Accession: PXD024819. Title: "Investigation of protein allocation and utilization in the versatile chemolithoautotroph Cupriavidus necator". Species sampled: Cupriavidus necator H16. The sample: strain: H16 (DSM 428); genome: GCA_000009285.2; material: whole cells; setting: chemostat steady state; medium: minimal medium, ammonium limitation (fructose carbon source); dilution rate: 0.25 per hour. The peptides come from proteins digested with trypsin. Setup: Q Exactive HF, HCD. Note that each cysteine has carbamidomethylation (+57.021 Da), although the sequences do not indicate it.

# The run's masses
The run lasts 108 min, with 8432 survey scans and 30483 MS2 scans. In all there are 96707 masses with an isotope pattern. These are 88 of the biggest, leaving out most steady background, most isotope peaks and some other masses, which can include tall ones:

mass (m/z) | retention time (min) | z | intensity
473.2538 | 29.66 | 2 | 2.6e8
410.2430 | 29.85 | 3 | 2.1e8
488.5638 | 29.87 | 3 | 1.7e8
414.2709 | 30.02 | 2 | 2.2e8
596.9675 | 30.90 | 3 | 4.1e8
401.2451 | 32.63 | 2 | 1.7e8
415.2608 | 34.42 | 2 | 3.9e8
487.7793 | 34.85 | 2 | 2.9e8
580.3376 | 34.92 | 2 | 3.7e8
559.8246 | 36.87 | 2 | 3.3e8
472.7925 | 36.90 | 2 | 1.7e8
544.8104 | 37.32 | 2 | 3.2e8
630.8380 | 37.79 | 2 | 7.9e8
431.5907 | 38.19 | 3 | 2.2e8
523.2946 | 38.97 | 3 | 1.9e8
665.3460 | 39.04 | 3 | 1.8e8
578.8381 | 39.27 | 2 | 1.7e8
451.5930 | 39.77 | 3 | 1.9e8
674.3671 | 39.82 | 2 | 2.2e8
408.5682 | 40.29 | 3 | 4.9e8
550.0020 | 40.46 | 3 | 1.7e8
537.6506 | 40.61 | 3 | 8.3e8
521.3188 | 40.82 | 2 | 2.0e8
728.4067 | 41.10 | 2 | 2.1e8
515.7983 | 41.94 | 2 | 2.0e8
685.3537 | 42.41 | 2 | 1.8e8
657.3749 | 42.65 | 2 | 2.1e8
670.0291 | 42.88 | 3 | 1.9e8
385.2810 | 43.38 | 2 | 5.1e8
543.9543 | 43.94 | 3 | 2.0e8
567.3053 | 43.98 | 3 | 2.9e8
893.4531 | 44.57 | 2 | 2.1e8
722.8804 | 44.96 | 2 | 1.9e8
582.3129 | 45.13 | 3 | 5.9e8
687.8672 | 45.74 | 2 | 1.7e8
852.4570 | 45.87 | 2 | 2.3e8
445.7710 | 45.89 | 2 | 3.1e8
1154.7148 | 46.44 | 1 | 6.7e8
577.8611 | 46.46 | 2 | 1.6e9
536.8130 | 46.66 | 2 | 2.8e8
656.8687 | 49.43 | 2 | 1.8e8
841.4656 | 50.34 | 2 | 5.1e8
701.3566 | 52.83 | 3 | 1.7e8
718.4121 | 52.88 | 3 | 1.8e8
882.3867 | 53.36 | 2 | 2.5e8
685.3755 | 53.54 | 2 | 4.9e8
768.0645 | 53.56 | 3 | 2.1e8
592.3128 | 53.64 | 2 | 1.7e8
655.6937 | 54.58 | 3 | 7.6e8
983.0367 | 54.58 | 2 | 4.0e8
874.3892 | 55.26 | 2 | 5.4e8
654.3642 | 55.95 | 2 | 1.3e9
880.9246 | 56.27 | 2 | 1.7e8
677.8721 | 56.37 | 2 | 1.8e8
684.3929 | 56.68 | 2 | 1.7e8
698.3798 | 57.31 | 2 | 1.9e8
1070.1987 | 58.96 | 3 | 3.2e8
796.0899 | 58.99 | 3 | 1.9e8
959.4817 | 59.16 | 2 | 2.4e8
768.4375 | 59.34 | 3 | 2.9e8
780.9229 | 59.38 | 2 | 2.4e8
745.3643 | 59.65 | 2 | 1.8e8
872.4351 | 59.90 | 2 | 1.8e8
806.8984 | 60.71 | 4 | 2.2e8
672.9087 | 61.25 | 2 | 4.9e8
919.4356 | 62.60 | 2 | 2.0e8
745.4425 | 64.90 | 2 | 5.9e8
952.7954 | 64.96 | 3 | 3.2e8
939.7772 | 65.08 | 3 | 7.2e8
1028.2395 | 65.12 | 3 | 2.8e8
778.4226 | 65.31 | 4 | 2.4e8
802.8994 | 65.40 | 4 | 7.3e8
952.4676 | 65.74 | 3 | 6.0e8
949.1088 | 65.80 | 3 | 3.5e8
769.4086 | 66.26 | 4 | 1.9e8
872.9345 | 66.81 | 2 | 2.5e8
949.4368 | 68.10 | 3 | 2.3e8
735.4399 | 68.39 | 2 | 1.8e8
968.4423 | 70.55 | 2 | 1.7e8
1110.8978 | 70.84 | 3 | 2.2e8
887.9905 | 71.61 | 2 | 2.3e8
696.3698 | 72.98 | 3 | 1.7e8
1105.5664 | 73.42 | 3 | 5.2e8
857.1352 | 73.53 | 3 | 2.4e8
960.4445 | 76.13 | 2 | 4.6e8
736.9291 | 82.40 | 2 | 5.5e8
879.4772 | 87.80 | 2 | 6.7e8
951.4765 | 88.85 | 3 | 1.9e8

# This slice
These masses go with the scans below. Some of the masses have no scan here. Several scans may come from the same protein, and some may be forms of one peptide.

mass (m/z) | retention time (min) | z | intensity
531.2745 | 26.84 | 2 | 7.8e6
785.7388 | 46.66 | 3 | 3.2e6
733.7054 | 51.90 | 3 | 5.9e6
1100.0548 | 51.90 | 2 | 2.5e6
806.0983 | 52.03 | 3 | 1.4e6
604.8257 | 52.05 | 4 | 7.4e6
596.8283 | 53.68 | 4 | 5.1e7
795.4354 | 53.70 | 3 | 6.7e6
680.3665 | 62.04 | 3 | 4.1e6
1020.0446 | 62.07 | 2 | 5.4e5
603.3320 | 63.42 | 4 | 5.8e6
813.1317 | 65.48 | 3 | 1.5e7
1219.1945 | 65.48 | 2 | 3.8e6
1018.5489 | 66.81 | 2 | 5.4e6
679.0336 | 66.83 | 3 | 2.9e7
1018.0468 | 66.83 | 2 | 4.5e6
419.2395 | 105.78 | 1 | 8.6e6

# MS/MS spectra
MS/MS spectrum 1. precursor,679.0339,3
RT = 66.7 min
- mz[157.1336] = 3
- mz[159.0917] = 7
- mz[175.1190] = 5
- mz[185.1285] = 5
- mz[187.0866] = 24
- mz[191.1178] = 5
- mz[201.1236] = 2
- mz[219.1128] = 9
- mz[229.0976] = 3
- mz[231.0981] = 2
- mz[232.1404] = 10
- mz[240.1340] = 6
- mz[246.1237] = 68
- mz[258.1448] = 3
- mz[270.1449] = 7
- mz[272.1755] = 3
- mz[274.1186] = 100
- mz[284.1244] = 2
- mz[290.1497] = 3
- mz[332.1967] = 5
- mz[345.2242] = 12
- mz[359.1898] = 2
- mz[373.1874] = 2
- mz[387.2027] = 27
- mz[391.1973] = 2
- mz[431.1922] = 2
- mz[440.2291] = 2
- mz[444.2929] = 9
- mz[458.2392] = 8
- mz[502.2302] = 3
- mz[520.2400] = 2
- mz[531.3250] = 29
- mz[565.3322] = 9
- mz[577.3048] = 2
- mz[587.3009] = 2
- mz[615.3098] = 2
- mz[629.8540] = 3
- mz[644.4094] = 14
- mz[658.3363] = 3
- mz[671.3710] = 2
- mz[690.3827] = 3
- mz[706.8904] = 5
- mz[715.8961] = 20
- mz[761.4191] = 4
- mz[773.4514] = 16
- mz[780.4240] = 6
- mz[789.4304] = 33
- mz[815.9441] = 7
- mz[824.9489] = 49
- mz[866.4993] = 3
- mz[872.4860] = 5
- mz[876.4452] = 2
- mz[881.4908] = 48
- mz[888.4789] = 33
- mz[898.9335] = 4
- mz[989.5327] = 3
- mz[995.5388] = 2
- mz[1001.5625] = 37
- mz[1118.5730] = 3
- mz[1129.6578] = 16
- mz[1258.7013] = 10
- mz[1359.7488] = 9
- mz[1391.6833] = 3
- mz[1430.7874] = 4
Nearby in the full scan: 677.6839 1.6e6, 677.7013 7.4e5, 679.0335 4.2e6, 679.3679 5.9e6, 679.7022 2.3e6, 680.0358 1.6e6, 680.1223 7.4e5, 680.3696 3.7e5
Best match: SWLAFATEKLDELSVLGR (prob. 99%)
From: 5-methyltetrahydropteroyltriglutamate--homocysteine methyltransferase (metE, Q0K0V6)
Identified fragments: 274.1186 b2, 246.1237 a2, 824.9489 y15 2+, 881.4908 y16 2+, 1001.5625 y9, 888.4789 y8, 789.4304 y14 2+, 531.3250 y5, 387.2027 b3, 715.8961 y13 2+, 773.4514 y7, 1129.6578 y10, 644.4094 y6, 345.2242 y3, 232.1404 y2, 1258.7013 y11, 1359.7488 y12, 444.2929 y4, 219.1128 internal AF, 565.3322 y10 2+, 458.2392 b4, 159.0917 imm W, 815.9441 y15-H2O 2+, 780.4240 y14-H2O 2+, 240.1340 internal EK-H2O, 175.1190 y1, 872.4860 y16-H2O 2+, 706.8904 y13-H2O 2+, 332.1967 internal LAF, 185.1285 internal LA, 191.1178 internal AF-CO, 1430.7874 y13, 1391.6833 b12, 629.8540 y11 2+, 258.1448 internal EK, 290.1497 internal AFA, 157.1336 internal LA-CO, 658.3363 b6-H2O, 231.0981 internal TE, 587.3009 b5-H2O, 391.1973 internal AFAT, 359.1898 internal TEK, 440.2291 b4-H2O, 671.3710 y12-H2O 2+, 201.1236 internal LS

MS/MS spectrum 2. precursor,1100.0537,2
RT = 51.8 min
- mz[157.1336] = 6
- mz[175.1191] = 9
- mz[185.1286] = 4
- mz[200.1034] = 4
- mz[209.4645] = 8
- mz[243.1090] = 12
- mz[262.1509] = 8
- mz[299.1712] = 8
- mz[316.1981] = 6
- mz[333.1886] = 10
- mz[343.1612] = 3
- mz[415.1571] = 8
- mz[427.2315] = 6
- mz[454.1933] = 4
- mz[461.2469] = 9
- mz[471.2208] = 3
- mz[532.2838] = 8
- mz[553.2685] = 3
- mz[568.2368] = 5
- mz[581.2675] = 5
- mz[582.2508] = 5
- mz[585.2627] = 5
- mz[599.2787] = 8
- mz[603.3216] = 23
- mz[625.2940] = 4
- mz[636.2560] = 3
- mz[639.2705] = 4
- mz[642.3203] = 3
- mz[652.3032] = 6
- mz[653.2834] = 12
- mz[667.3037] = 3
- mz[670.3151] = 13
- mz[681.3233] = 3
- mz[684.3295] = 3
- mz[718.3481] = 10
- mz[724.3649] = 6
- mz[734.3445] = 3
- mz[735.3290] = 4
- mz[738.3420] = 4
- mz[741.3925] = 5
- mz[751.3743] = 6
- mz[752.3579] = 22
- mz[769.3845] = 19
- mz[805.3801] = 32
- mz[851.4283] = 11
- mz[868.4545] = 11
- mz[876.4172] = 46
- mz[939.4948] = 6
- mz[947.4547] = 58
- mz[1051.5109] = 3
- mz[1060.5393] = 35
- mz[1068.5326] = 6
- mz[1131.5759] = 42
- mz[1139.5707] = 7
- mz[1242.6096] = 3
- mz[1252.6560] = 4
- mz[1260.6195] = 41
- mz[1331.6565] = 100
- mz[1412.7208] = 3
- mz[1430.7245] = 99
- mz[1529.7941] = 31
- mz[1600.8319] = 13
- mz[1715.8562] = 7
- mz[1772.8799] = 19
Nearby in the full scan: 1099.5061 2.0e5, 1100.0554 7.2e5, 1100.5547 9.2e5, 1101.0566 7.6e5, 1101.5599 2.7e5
Best match: ALNQGDAVVAEALAASDAAQASR (prob. 99%)
From: 5-methyltetrahydropteroyltriglutamate--homocysteine methyltransferase (metE, Q0K0V6)
Identified fragments: 1331.6565 y14, 1430.7245 y15, 947.4547 y10, 876.4172 y9, 1131.5759 y12, 1260.6195 y13, 1060.5393 y11, 805.3801 y8, 1529.7941 y16, 603.3216 y6, 752.3579 b8-NH3, 769.3845 b8, 1772.8799 y19, 1600.8319 y17, 670.3151 b7, 653.2834 b7-NH3, 243.1090 internal NQ, 851.4283 b9-NH3, 868.4545 b9, 718.3481 y7, 333.1886 y3, 461.2469 y4, 175.1191 y1, 415.1571 internal NQGD, 599.2787 b6, 299.1712 b3, 262.1509 y2, 532.2838 y5, 1139.5707 b12, 1715.8562 y18, 1068.5326 b11, 751.3743 b8-H2O, 939.4948 b10, 427.2315 b4, 652.3032 b7-H2O, 157.1336 a2, 582.2508 b6-NH3, 581.2675 b6-H2O, 741.3925 a8, 185.1286 b2, 1252.6560 b13, 200.1034 internal AQ, 1242.6096 y13-H2O, 1412.7208 y15-H2O, 1051.5109 b11-NH3, 343.1612 internal GDAV, 642.3203 a7

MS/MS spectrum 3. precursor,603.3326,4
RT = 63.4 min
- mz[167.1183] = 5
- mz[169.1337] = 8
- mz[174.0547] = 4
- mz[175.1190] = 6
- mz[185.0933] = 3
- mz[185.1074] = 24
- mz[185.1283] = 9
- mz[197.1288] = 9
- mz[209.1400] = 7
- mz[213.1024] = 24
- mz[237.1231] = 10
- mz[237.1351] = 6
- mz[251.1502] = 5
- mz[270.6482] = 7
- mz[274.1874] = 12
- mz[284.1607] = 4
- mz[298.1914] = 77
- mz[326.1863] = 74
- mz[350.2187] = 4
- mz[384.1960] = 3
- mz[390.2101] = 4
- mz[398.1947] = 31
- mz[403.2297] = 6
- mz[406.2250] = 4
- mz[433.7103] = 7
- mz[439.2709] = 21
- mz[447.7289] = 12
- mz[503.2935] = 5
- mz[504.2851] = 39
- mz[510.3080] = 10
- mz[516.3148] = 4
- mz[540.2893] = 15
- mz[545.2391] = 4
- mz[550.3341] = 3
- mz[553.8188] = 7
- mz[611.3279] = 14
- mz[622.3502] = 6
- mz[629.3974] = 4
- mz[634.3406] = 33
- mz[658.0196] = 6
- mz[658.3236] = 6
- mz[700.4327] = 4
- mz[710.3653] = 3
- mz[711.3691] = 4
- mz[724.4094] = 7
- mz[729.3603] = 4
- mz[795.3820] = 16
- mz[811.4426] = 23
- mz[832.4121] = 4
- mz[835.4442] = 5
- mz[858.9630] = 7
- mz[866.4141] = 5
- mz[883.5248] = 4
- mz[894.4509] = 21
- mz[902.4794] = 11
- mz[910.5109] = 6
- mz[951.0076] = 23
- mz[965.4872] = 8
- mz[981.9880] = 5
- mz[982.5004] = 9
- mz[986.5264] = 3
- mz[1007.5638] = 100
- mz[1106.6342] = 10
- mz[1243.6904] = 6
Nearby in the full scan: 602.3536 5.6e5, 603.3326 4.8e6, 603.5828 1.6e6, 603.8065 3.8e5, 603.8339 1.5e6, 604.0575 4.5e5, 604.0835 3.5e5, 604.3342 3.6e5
Best match: (+26.02)-LWLAPSCSLLHVPVSLAHEVR (prob. 85%); else something unlisted (prob. 15%)
From: 5-methyltetrahydropteroyltriglutamate--homocysteine methyltransferase (metE, Q0K0V6)
Identified fragments: 1007.5638 y9, 298.1914 a2, 326.1863 b2, 504.2851 y9 2+, 634.3406 y17 3+, 811.4426 y7, 951.0076 y17 2+, 439.2709 b3, 540.2893 y4, 611.3279 y5, 274.1874 y2, 902.4794 y16 2+, 510.3080 b4, 1106.6342 y10, 185.1283 internal LA, 197.1288 internal VP, 169.1337 internal VP-CO, 209.1400 internal HV-CO, 858.9630 y15 2+, 553.8188 y10 2+, 724.4094 y6, 270.6482 y4 2+, 658.3236 internal PSCSLL, 237.1351 internal HV, 658.0196 y18 3+, 910.5109 y8, 403.2297 y3, 175.1190 y1, 622.3502 y11 2+, 1243.6904 y11, 251.1502 internal LH, 350.2187 internal LHV, 406.2250 y7 2+, 545.2391 internal PSCSL, 284.1607 internal PVS, 185.0933 internal PS, 986.5264 y18 2+

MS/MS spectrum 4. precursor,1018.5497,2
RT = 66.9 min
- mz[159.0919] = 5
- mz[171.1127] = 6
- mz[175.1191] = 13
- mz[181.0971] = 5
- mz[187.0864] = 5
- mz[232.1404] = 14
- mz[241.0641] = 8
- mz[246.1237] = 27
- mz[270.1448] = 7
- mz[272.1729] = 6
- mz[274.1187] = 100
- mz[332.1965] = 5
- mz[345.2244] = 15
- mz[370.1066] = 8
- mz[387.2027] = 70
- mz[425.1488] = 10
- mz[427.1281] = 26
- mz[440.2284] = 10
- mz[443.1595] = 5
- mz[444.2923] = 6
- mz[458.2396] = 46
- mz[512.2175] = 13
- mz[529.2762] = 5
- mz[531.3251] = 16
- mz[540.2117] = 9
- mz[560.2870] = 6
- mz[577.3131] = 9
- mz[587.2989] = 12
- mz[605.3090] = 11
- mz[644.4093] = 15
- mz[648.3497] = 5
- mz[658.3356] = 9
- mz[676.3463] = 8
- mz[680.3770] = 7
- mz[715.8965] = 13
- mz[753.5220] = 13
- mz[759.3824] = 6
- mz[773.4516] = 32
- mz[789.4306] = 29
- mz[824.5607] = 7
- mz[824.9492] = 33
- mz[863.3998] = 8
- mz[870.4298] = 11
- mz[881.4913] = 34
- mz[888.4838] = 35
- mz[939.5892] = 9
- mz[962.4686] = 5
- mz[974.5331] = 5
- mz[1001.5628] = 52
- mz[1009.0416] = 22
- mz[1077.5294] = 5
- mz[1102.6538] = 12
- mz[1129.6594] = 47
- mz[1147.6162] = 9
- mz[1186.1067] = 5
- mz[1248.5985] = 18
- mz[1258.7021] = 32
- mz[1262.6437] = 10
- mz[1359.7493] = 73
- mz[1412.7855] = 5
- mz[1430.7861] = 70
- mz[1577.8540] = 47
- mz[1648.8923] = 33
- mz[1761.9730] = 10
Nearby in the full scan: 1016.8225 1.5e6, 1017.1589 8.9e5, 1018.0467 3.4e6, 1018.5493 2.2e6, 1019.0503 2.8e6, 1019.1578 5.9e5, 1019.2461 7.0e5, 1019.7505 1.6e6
Best match: SWLAFATEKLDELSVLGR as its M+1 isotope (prob. 99%)
From: 5-methyltetrahydropteroyltriglutamate--homocysteine methyltransferase (metE, Q0K0V6)
Identified fragments: 274.1187 b2, 1359.7493 y12, 1430.7861 y13, 387.2027 b3, 1001.5628 y9, 1129.6594 y10, 1577.8540 y14, 458.2396 b4, 888.4838 y8, 881.4913 y16 2+, 1648.8923 y15, 824.9492 y15 2+, 773.4516 y7, 1258.7021 y11, 789.4306 y14 2+, 246.1237 a2, 1009.0416 p-H2O 2+, 531.3251 y5, 345.2244 y3, 644.4093 y6, 232.1404 y2, 175.1191 y1, 715.8965 y13 2+, 587.2989 b5-H2O, 605.3090 b5, 1761.9730 y16, 440.2284 b4-H2O, 1262.6437 b11, 577.3131 a5, 1147.6162 b10, 658.3356 b6-H2O, 676.3463 b6, 680.3770 y12 2+, 444.2923 y4, 171.1127 internal LG, 759.3824 b7-H2O, 159.0919 imm W, 1412.7855 y13-H2O, 332.1965 internal LAF, 974.5331 y17 2+, 648.3497 a6

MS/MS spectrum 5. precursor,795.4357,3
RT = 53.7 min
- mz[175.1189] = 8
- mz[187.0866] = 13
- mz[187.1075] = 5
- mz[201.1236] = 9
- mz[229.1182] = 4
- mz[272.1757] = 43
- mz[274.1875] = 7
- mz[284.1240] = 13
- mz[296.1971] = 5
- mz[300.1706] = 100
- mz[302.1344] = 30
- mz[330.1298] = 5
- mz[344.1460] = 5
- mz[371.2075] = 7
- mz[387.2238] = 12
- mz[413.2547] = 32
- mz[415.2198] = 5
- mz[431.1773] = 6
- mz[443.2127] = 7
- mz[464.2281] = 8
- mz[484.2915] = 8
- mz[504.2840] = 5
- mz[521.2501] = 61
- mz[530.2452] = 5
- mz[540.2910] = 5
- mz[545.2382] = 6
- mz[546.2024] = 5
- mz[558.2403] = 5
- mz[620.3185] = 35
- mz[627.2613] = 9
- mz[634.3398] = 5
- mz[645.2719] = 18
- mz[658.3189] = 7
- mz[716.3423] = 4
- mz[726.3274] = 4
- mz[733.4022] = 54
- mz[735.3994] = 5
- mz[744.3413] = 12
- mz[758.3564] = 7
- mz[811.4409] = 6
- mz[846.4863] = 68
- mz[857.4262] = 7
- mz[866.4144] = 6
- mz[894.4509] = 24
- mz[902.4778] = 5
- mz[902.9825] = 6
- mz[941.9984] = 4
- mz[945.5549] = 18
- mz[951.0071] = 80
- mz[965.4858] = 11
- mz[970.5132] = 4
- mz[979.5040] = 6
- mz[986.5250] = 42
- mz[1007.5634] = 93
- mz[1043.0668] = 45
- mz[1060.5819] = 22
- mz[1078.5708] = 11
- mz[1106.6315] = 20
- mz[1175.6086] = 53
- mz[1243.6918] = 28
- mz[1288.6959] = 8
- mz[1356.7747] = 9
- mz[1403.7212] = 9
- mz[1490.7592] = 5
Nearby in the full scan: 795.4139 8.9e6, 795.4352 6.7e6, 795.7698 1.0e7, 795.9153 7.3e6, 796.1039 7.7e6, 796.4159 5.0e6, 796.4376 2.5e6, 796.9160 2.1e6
Relative to scan 3, this peptide measures about 26.02 Da lighter. Recurring here: that scan's y7, y9, y9 2+, y10, y11, y16 2+, y17 2+ and y18 2+. Moved by the same mass: that scan's b2 to 300.1706, b3 to 413.2547, b4 to 484.2915.
Best match: LWLAPSCSLLHVPVSLAHEVR (prob. 99%)
From: 5-methyltetrahydropteroyltriglutamate--homocysteine methyltransferase (metE, Q0K0V6)
Identified fragments: 300.1706 b2, 1007.5634 y9, 951.0071 y17 2+, 1043.0668 y19 2+, 272.1757 a2, 986.5250 y18 2+, 413.2547 b3, 1243.6918 y11, 1106.6315 y10, 1356.7747 y12, 201.1236 internal SL, 175.1189 y1, 484.2915 b4, 371.2075 internal WLA, 274.1875 y2, 658.3189 internal PSCSLL, 902.9825 y16 2+ isotope, 811.4409 y7, 545.2382 internal PSCSL, 504.2840 y9 2+, 902.4778 y16 2+, 540.2910 y4, 296.1971 internal VPV, 229.1182 internal EV, 941.9984 y17-H2O 2+
Looks chimeric with: VSDIDDVILVGGMTR, 2+, precursor 795.42. Ions: 187.1075 b2, 302.1344 b3, 415.2198 b4, 464.2281 y4, 521.2501 y5, 530.2452 b5, 620.3185 y6, 645.2719 b6, 733.4022 y7, 744.3413 b7, 846.4863 y8, 857.4262 b8, 945.5549 y9, 970.5132 b9, 1060.5819 y10, 1175.6086 y11, 1288.6959 y12, 1403.7212 y13, 1490.7592 y14

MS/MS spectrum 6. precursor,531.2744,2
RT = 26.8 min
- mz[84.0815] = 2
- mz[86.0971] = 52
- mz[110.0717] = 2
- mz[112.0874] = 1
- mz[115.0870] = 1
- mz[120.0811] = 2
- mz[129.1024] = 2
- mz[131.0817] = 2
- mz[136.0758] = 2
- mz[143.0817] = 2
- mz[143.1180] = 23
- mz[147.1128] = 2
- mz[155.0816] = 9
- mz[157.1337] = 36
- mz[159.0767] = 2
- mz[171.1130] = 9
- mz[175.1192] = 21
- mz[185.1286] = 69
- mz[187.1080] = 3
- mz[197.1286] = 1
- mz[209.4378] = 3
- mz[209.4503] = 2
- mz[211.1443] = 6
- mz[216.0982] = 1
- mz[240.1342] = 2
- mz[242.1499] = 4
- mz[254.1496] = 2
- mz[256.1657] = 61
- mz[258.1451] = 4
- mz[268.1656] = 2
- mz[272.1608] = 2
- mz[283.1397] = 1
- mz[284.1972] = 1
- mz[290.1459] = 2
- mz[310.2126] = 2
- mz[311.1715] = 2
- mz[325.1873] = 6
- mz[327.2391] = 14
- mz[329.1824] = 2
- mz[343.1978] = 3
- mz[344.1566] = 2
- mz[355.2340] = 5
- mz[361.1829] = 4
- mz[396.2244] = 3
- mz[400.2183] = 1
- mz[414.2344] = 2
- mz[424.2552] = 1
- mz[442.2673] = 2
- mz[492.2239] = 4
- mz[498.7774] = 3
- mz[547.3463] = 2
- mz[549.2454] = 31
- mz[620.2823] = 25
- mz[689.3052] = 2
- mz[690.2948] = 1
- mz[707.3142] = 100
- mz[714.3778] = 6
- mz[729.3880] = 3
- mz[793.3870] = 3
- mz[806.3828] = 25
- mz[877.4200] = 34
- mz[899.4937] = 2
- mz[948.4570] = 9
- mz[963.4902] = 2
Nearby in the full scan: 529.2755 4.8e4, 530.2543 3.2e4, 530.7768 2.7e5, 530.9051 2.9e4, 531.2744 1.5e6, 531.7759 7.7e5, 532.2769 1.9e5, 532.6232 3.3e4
Best match: LAAVSAGMADR (prob. 99%)
From: 5-methyltetrahydropteroyltriglutamate--homocysteine methyltransferase (metE, Q0K0V6)
Identified fragments: 707.3142 y7, 185.1286 b2, 256.1657 b3, 86.0971 imm L/I, 157.1337 a2, 877.4200 y9, 549.2454 y5, 806.3828 y8, 620.2823 y6, 143.1180 internal AV-CO, 175.1192 y1, 327.2391 a4, 948.4570 y10, 171.1130 internal AV, 355.2340 b4, 258.1451 internal AVS, 492.2239 y4, 361.1829 y3, 242.1499 internal AAV, 187.1080 internal VS, 143.0817 internal AA, 131.0817 internal SA-CO, 290.1459 y2, 689.3052 y7-H2O, 442.2673 b5, 240.1342 internal AVS-H2O, 159.0767 internal SA, 329.1824 internal AAVS, 344.1566 y3-NH3, 115.0870 internal AA-CO, 216.0982 internal SAG, 690.2948 y7-NH3, 112.0874 imm R-NH3, 424.2552 b5-H2O

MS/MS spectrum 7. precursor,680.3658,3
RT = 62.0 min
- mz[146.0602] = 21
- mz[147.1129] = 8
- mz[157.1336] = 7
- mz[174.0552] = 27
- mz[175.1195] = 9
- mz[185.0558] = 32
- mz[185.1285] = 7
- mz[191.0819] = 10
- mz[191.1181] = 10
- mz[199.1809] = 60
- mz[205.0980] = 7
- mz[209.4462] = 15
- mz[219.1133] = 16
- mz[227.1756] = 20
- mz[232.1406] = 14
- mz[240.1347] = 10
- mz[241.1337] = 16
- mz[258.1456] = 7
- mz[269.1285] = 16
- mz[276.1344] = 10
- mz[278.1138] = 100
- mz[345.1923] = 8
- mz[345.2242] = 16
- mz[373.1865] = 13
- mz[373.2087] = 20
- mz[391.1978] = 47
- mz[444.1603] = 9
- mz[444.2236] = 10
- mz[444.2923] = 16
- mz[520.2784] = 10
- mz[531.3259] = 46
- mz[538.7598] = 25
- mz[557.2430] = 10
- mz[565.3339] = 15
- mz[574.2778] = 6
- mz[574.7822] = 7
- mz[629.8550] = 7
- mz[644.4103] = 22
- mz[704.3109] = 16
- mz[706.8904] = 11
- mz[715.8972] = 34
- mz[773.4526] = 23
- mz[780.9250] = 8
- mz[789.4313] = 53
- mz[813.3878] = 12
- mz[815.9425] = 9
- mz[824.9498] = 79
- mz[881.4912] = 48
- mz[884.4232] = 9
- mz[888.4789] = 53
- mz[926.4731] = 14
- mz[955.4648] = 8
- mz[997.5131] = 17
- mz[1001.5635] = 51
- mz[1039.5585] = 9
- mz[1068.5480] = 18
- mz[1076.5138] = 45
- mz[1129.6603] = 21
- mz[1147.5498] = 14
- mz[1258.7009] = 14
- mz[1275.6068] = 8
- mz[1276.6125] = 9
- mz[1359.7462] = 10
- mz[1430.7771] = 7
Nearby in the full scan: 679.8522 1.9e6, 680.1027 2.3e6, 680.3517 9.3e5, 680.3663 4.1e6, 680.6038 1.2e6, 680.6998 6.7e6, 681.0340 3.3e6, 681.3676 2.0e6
Compared with scan 1, the neutral mass is about 4.00 Da heavier. Recurring here: scan 1's y11, y11 2+, y12, y13, y13 2+, y14 2+, y15 2+ and y16 2+. Shifted by that mass: that scan's b2 to 278.1138, b3 to 391.1978.
Best match: SW(+3.99)LAFATEKLDELSVLGR (prob. 90%)
From: 5-methyltetrahydropteroyltriglutamate--homocysteine methyltransferase (metE, Q0K0V6)
Identified fragments: 278.1138 b2, 824.9498 y15 2+, 888.4789 y8, 789.4313 y14 2+, 1001.5635 y9, 881.4912 y16 2+, 391.1978 b3, 531.3259 y5, 715.8972 y13 2+, 773.4526 y7, 644.4103 y6, 1129.6603 y10, 345.2242 y3, 444.2923 y4, 219.1133 internal AF, 565.3339 y10 2+, 1258.7009 y11, 232.1406 y2, 373.1865 b3-H2O, 706.8904 y13-H2O 2+, 191.1181 internal AF-CO, 240.1347 internal EK-H2O, 1359.7462 y12, 444.2236 b4-H2O, 815.9425 y15-H2O 2+, 175.1195 y1, 780.9250 y14-NH3 2+, 629.8550 y11 2+, 157.1336 internal LA-CO, 185.1285 internal LA, 1430.7771 y13, 258.1456 internal EK

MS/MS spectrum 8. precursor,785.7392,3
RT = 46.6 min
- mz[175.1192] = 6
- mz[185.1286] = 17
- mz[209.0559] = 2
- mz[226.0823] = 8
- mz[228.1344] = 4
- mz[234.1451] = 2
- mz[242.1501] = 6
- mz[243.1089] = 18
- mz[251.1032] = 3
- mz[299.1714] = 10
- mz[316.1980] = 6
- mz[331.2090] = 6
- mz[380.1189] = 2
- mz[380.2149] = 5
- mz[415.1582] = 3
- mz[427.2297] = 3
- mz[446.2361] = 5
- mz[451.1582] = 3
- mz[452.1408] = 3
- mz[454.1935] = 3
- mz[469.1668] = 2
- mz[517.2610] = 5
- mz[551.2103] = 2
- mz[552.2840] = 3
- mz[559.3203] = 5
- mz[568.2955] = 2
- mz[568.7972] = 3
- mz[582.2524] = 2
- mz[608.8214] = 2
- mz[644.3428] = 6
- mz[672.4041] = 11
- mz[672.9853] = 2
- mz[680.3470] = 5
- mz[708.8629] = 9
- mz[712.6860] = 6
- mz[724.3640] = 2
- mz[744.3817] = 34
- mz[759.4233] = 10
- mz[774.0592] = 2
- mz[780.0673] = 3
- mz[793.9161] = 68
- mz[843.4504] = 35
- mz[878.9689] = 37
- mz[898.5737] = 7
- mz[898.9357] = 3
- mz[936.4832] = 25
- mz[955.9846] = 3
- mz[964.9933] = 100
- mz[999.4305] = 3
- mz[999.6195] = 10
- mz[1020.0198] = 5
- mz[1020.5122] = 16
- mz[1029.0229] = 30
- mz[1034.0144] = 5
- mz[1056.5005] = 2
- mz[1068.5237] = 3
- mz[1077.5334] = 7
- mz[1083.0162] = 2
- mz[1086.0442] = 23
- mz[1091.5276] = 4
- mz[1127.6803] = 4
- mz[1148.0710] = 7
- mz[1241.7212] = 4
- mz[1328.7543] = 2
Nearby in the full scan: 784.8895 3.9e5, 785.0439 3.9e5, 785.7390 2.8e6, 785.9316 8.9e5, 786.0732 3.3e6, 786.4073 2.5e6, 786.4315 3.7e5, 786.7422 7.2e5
Against scan 2, this peptide measures about 156.10 Da heavier. Recurring here: scan 2's b2, b3, b4, b11 and y1. Shifted by that mass: that scan's y6 to 759.4233 (y7 here).
Best match: ALNQGDAVVAEALAASDAAQASRR (prob. 99%)
From: 5-methyltetrahydropteroyltriglutamate--homocysteine methyltransferase (metE, Q0K0V6)
Identified fragments: 964.9933 y20 2+, 793.9161 y16 2+, 878.9689 y18 2+, 843.4504 y17 2+, 744.3817 y15 2+, 1029.0229 y21 2+, 936.4832 y19 2+, 1086.0442 y22 2+, 243.1089 internal NQ, 185.1286 b2, 1020.5122 y21-NH3 2+, 299.1714 b3, 759.4233 y7, 708.8629 y14 2+, 1077.5334 y22-NH3 2+, 644.3428 y13 2+, 175.1192 y1, 380.2149 y7 2+, 1020.0198 y21-H2O 2+, 228.1344 internal LN, 415.1582 internal NQGD, 1068.5237 b11, 427.2297 b4, 780.0673 p-NH3 3+, 552.2840 y11 2+, 955.9846 y20-H2O 2+, 724.3640 y22 3+, 608.8214 y12 2+, 582.2524 b6-NH3

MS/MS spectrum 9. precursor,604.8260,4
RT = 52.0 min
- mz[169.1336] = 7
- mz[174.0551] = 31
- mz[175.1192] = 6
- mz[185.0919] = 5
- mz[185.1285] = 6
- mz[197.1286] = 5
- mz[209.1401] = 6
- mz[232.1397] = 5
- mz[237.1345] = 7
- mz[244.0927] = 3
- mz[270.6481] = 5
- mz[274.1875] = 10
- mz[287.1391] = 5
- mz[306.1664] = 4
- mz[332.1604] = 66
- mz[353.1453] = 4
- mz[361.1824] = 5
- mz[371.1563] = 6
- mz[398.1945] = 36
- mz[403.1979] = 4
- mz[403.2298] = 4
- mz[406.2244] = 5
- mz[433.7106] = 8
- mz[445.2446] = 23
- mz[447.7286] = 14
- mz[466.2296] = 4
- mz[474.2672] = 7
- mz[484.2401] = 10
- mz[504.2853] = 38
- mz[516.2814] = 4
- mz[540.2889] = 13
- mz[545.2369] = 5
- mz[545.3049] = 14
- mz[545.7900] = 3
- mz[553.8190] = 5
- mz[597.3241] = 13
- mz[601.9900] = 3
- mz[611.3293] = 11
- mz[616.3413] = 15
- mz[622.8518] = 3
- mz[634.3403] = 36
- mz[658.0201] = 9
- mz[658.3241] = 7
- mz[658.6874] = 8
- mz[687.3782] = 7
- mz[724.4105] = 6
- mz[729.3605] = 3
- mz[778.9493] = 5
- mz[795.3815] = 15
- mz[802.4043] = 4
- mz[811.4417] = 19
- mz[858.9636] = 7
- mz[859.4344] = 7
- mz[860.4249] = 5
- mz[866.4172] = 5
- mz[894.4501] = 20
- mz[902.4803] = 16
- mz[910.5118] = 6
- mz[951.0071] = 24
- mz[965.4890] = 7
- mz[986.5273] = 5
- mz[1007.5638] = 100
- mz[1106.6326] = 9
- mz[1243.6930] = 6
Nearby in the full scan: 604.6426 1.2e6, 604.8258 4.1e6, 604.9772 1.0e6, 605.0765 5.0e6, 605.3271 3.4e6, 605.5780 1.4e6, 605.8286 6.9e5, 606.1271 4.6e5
Against scan 5, this peptide measures about 31.99 Da heavier. Recurring here: scan 5's y7, y9, y9 2+, y10, y11, y16 2+, y17 2+ and y18 2+. Moved by the same mass: that scan's b2 to 332.1604, b3 to 445.2446, b4 to 516.2814.
Best match: LW(+31.99)LAPSCSLLHVPVSLAHEVR (prob. 90%)
From: 5-methyltetrahydropteroyltriglutamate--homocysteine methyltransferase (metE, Q0K0V6)
Identified fragments: 1007.5638 y9, 332.1604 b2, 504.2853 y9 2+, 634.3403 y17 3+, 951.0071 y17 2+, 445.2446 b3, 811.4417 y7, 902.4803 y16 2+, 545.3049 y10-NH3 2+, 540.2889 y4, 611.3293 y5, 274.1875 y2, 658.0201 y18 3+, 1106.6326 y10, 858.9636 y15 2+, 658.3241 internal PSCSLL, 169.1336 internal VP-CO, 237.1345 internal HV, 185.1285 internal LA, 910.5118 y8, 1243.6930 y11, 175.1192 y1, 724.4105 y6, 209.1401 internal HV-CO, 270.6481 y4 2+, 406.2244 y7 2+, 197.1286 internal VP, 778.9493 y14 2+, 986.5273 y18 2+, 553.8190 y10 2+, 545.2369 internal PSCSL, 185.0919 internal PS, 516.2814 b4, 403.1979 internal W(+31.99)LA, 403.2298 y3, 306.1664 y5 2+, 601.9900 y16 3+

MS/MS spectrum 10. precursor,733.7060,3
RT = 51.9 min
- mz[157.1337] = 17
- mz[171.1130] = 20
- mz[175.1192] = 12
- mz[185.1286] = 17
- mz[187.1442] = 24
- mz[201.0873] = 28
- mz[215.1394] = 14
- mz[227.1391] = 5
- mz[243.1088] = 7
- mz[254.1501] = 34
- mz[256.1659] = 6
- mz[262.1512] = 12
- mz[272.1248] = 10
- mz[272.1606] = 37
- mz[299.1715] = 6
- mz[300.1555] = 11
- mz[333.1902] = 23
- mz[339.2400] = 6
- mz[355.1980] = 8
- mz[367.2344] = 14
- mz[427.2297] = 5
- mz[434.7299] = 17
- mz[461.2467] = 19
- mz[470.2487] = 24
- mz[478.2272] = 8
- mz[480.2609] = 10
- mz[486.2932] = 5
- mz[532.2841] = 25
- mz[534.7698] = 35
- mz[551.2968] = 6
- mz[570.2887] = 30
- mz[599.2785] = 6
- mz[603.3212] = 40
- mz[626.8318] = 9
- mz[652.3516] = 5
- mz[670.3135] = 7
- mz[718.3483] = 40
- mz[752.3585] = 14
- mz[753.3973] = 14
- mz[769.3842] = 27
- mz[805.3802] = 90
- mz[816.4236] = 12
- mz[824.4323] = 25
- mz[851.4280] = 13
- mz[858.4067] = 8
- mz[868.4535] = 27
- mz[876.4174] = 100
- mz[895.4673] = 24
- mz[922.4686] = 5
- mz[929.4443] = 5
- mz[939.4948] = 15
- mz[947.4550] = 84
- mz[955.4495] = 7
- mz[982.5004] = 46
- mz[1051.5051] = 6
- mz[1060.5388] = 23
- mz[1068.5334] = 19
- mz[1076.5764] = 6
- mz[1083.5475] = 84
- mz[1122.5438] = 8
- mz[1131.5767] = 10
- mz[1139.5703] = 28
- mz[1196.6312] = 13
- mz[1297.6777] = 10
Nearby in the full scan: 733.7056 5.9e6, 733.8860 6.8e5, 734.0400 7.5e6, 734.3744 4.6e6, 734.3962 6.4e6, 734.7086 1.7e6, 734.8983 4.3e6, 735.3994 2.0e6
The same neutral mass as scan 2, at another charge and at about the same time. The peaks in common include scan 2's y5, y6, y7, y8, y9, y10, y11 and y12.
Best match: ALNQGDAVVAEALAASDAAQASR (prob. 99%)
From: 5-methyltetrahydropteroyltriglutamate--homocysteine methyltransferase (metE, Q0K0V6)
Identified fragments: 876.4174 y9, 805.3802 y8, 947.4550 y10, 718.3483 y7, 603.3212 y6, 1139.5703 b12, 201.0873 internal AE, 868.4535 b9, 769.3842 b8, 532.2841 y5, 333.1902 y3, 1060.5388 y11, 461.2467 y4, 1068.5334 b11, 157.1337 a2, 185.1286 b2, 939.4948 b10, 752.3585 b8-NH3, 851.4280 b9-NH3, 262.1512 y2, 175.1192 y1, 300.1555 internal VAE, 272.1248 internal AEA, 1131.5767 y12, 858.4067 y9-H2O, 1122.5438 b12-NH3, 243.1088 internal NQ, 670.3135 b7, 299.1715 b3, 1051.5051 b11-NH3, 256.1659 internal ALA, 599.2785 b6, 427.2297 b4, 929.4443 y10-H2O, 922.4686 b10-NH3
Looks chimeric with: GITITSAATTAFWK, 2+, precursor 734.40. Ions: 171.1130 b2, 272.1606 b3, 480.2609 y3, 486.2932 b5, 551.2968 y4, 753.3973 y6, 824.4323 y7, 895.4673 y8, 982.5004 y9, 1083.5475 y10, 1196.6312 y11, 1297.6777 y12

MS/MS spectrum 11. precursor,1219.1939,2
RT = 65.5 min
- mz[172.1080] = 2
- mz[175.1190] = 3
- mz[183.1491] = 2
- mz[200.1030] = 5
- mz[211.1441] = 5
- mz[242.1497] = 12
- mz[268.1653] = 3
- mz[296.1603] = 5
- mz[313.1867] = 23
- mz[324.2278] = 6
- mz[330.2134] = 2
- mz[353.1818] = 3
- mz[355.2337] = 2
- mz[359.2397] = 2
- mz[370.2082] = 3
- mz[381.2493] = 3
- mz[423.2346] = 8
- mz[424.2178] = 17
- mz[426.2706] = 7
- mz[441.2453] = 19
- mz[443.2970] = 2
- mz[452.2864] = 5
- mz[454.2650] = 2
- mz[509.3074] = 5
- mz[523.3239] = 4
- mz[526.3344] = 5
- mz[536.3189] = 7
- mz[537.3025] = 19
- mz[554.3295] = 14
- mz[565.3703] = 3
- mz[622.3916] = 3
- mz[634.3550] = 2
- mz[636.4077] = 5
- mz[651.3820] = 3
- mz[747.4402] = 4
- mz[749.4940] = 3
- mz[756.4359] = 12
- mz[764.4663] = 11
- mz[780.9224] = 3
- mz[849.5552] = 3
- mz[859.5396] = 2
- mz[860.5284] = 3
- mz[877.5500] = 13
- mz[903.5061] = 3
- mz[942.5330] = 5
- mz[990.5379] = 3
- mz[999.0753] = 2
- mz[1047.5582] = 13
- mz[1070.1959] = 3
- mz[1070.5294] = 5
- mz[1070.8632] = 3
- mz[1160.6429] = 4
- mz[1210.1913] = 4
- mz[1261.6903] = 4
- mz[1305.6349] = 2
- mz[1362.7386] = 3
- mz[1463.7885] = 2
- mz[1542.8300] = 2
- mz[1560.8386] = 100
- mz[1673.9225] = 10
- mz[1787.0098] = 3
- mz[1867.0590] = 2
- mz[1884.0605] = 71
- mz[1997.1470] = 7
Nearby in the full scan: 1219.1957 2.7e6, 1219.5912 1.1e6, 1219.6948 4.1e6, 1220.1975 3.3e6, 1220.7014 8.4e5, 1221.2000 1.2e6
Best match: QALQLPLLPTTTIGSFPQTAAIR (prob. 99%)
From: 5-methyltetrahydropteroyltriglutamate--homocysteine methyltransferase (metE, Q0K0V6)
Identified fragments: 1560.8386 y15, 1884.0605 y18, 313.1867 b3, 441.2453 b4, 537.3025 b5-NH3, 424.2178 b4-NH3, 554.3295 b5, 877.5500 b8, 1047.5582 y10, 756.4359 y7, 242.1497 internal LQ, 764.4663 b7, 1673.9225 y16, 423.2346 b4-H2O, 1997.1470 y19, 426.2706 internal ALQL, 536.3189 b5-H2O, 324.2278 internal LPL, 211.1441 internal LP, 452.2864 internal LQLP, 526.3344 a5, 296.1603 b3-NH3, 200.1030 b2, 942.5330 y18 2+, 1261.6903 y12, 1160.6429 y11, 747.4402 b7-NH3, 1210.1913 p-H2O 2+, 780.9224 y15 2+, 903.5061 y8, 1362.7386 y13, 651.3820 b6, 860.5284 b8-NH3, 175.1190 y1, 990.5379 y9, 849.5552 a8, 1787.0098 y17, 1542.8300 y15-H2O, 859.5396 b8-H2O, 634.3550 b6-NH3, 1463.7885 y14, 355.2337 internal LQL, 183.1491 internal LP-CO, 999.0753 y19 2+, 359.2397 y3, 172.1080 a2

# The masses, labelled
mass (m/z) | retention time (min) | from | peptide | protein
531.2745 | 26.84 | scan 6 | LAAVSAGMADR | metE
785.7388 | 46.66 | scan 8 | ALNQGDAVVAEALAASDAAQASRR | metE
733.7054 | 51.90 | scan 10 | ALNQGDAVVAEALAASDAAQASR | metE
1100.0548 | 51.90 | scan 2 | ALNQGDAVVAEALAASDAAQASR | metE
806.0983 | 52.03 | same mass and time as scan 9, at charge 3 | LW(+31.99)LAPSCSLLHVPVSLAHEVR | metE
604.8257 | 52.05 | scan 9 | LW(+31.99)LAPSCSLLHVPVSLAHEVR | metE
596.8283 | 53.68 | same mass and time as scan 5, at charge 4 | LWLAPSCSLLHVPVSLAHEVR | metE
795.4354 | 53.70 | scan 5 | LWLAPSCSLLHVPVSLAHEVR | metE
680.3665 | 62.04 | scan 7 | SW(+3.99)LAFATEKLDELSVLGR | metE
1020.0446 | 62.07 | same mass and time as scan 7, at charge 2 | SW(+3.99)LAFATEKLDELSVLGR | metE
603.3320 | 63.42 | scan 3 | (+26.02)-LWLAPSCSLLHVPVSLAHEVR | metE
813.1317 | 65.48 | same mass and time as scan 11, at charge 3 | QALQLPLLPTTTIGSFPQTAAIR | metE
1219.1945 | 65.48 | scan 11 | QALQLPLLPTTTIGSFPQTAAIR | metE
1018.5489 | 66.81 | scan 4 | SWLAFATEKLDELSVLGR as its M+1 isotope | metE
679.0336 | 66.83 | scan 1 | SWLAFATEKLDELSVLGR | metE
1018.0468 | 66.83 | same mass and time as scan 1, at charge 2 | SWLAFATEKLDELSVLGR | metE
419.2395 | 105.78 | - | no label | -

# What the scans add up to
- Scans 1, 2, 3, 4, 5, 6, 7, 8, 9, 10 and 11: 6 peptides of 5-methyltetrahydropteroyltriglutamate--homocysteine methyltransferase (metE, Q0K0V6). These scans cover residues 315-335, 342-383, 397-407 and 420-442 of its 792 residues.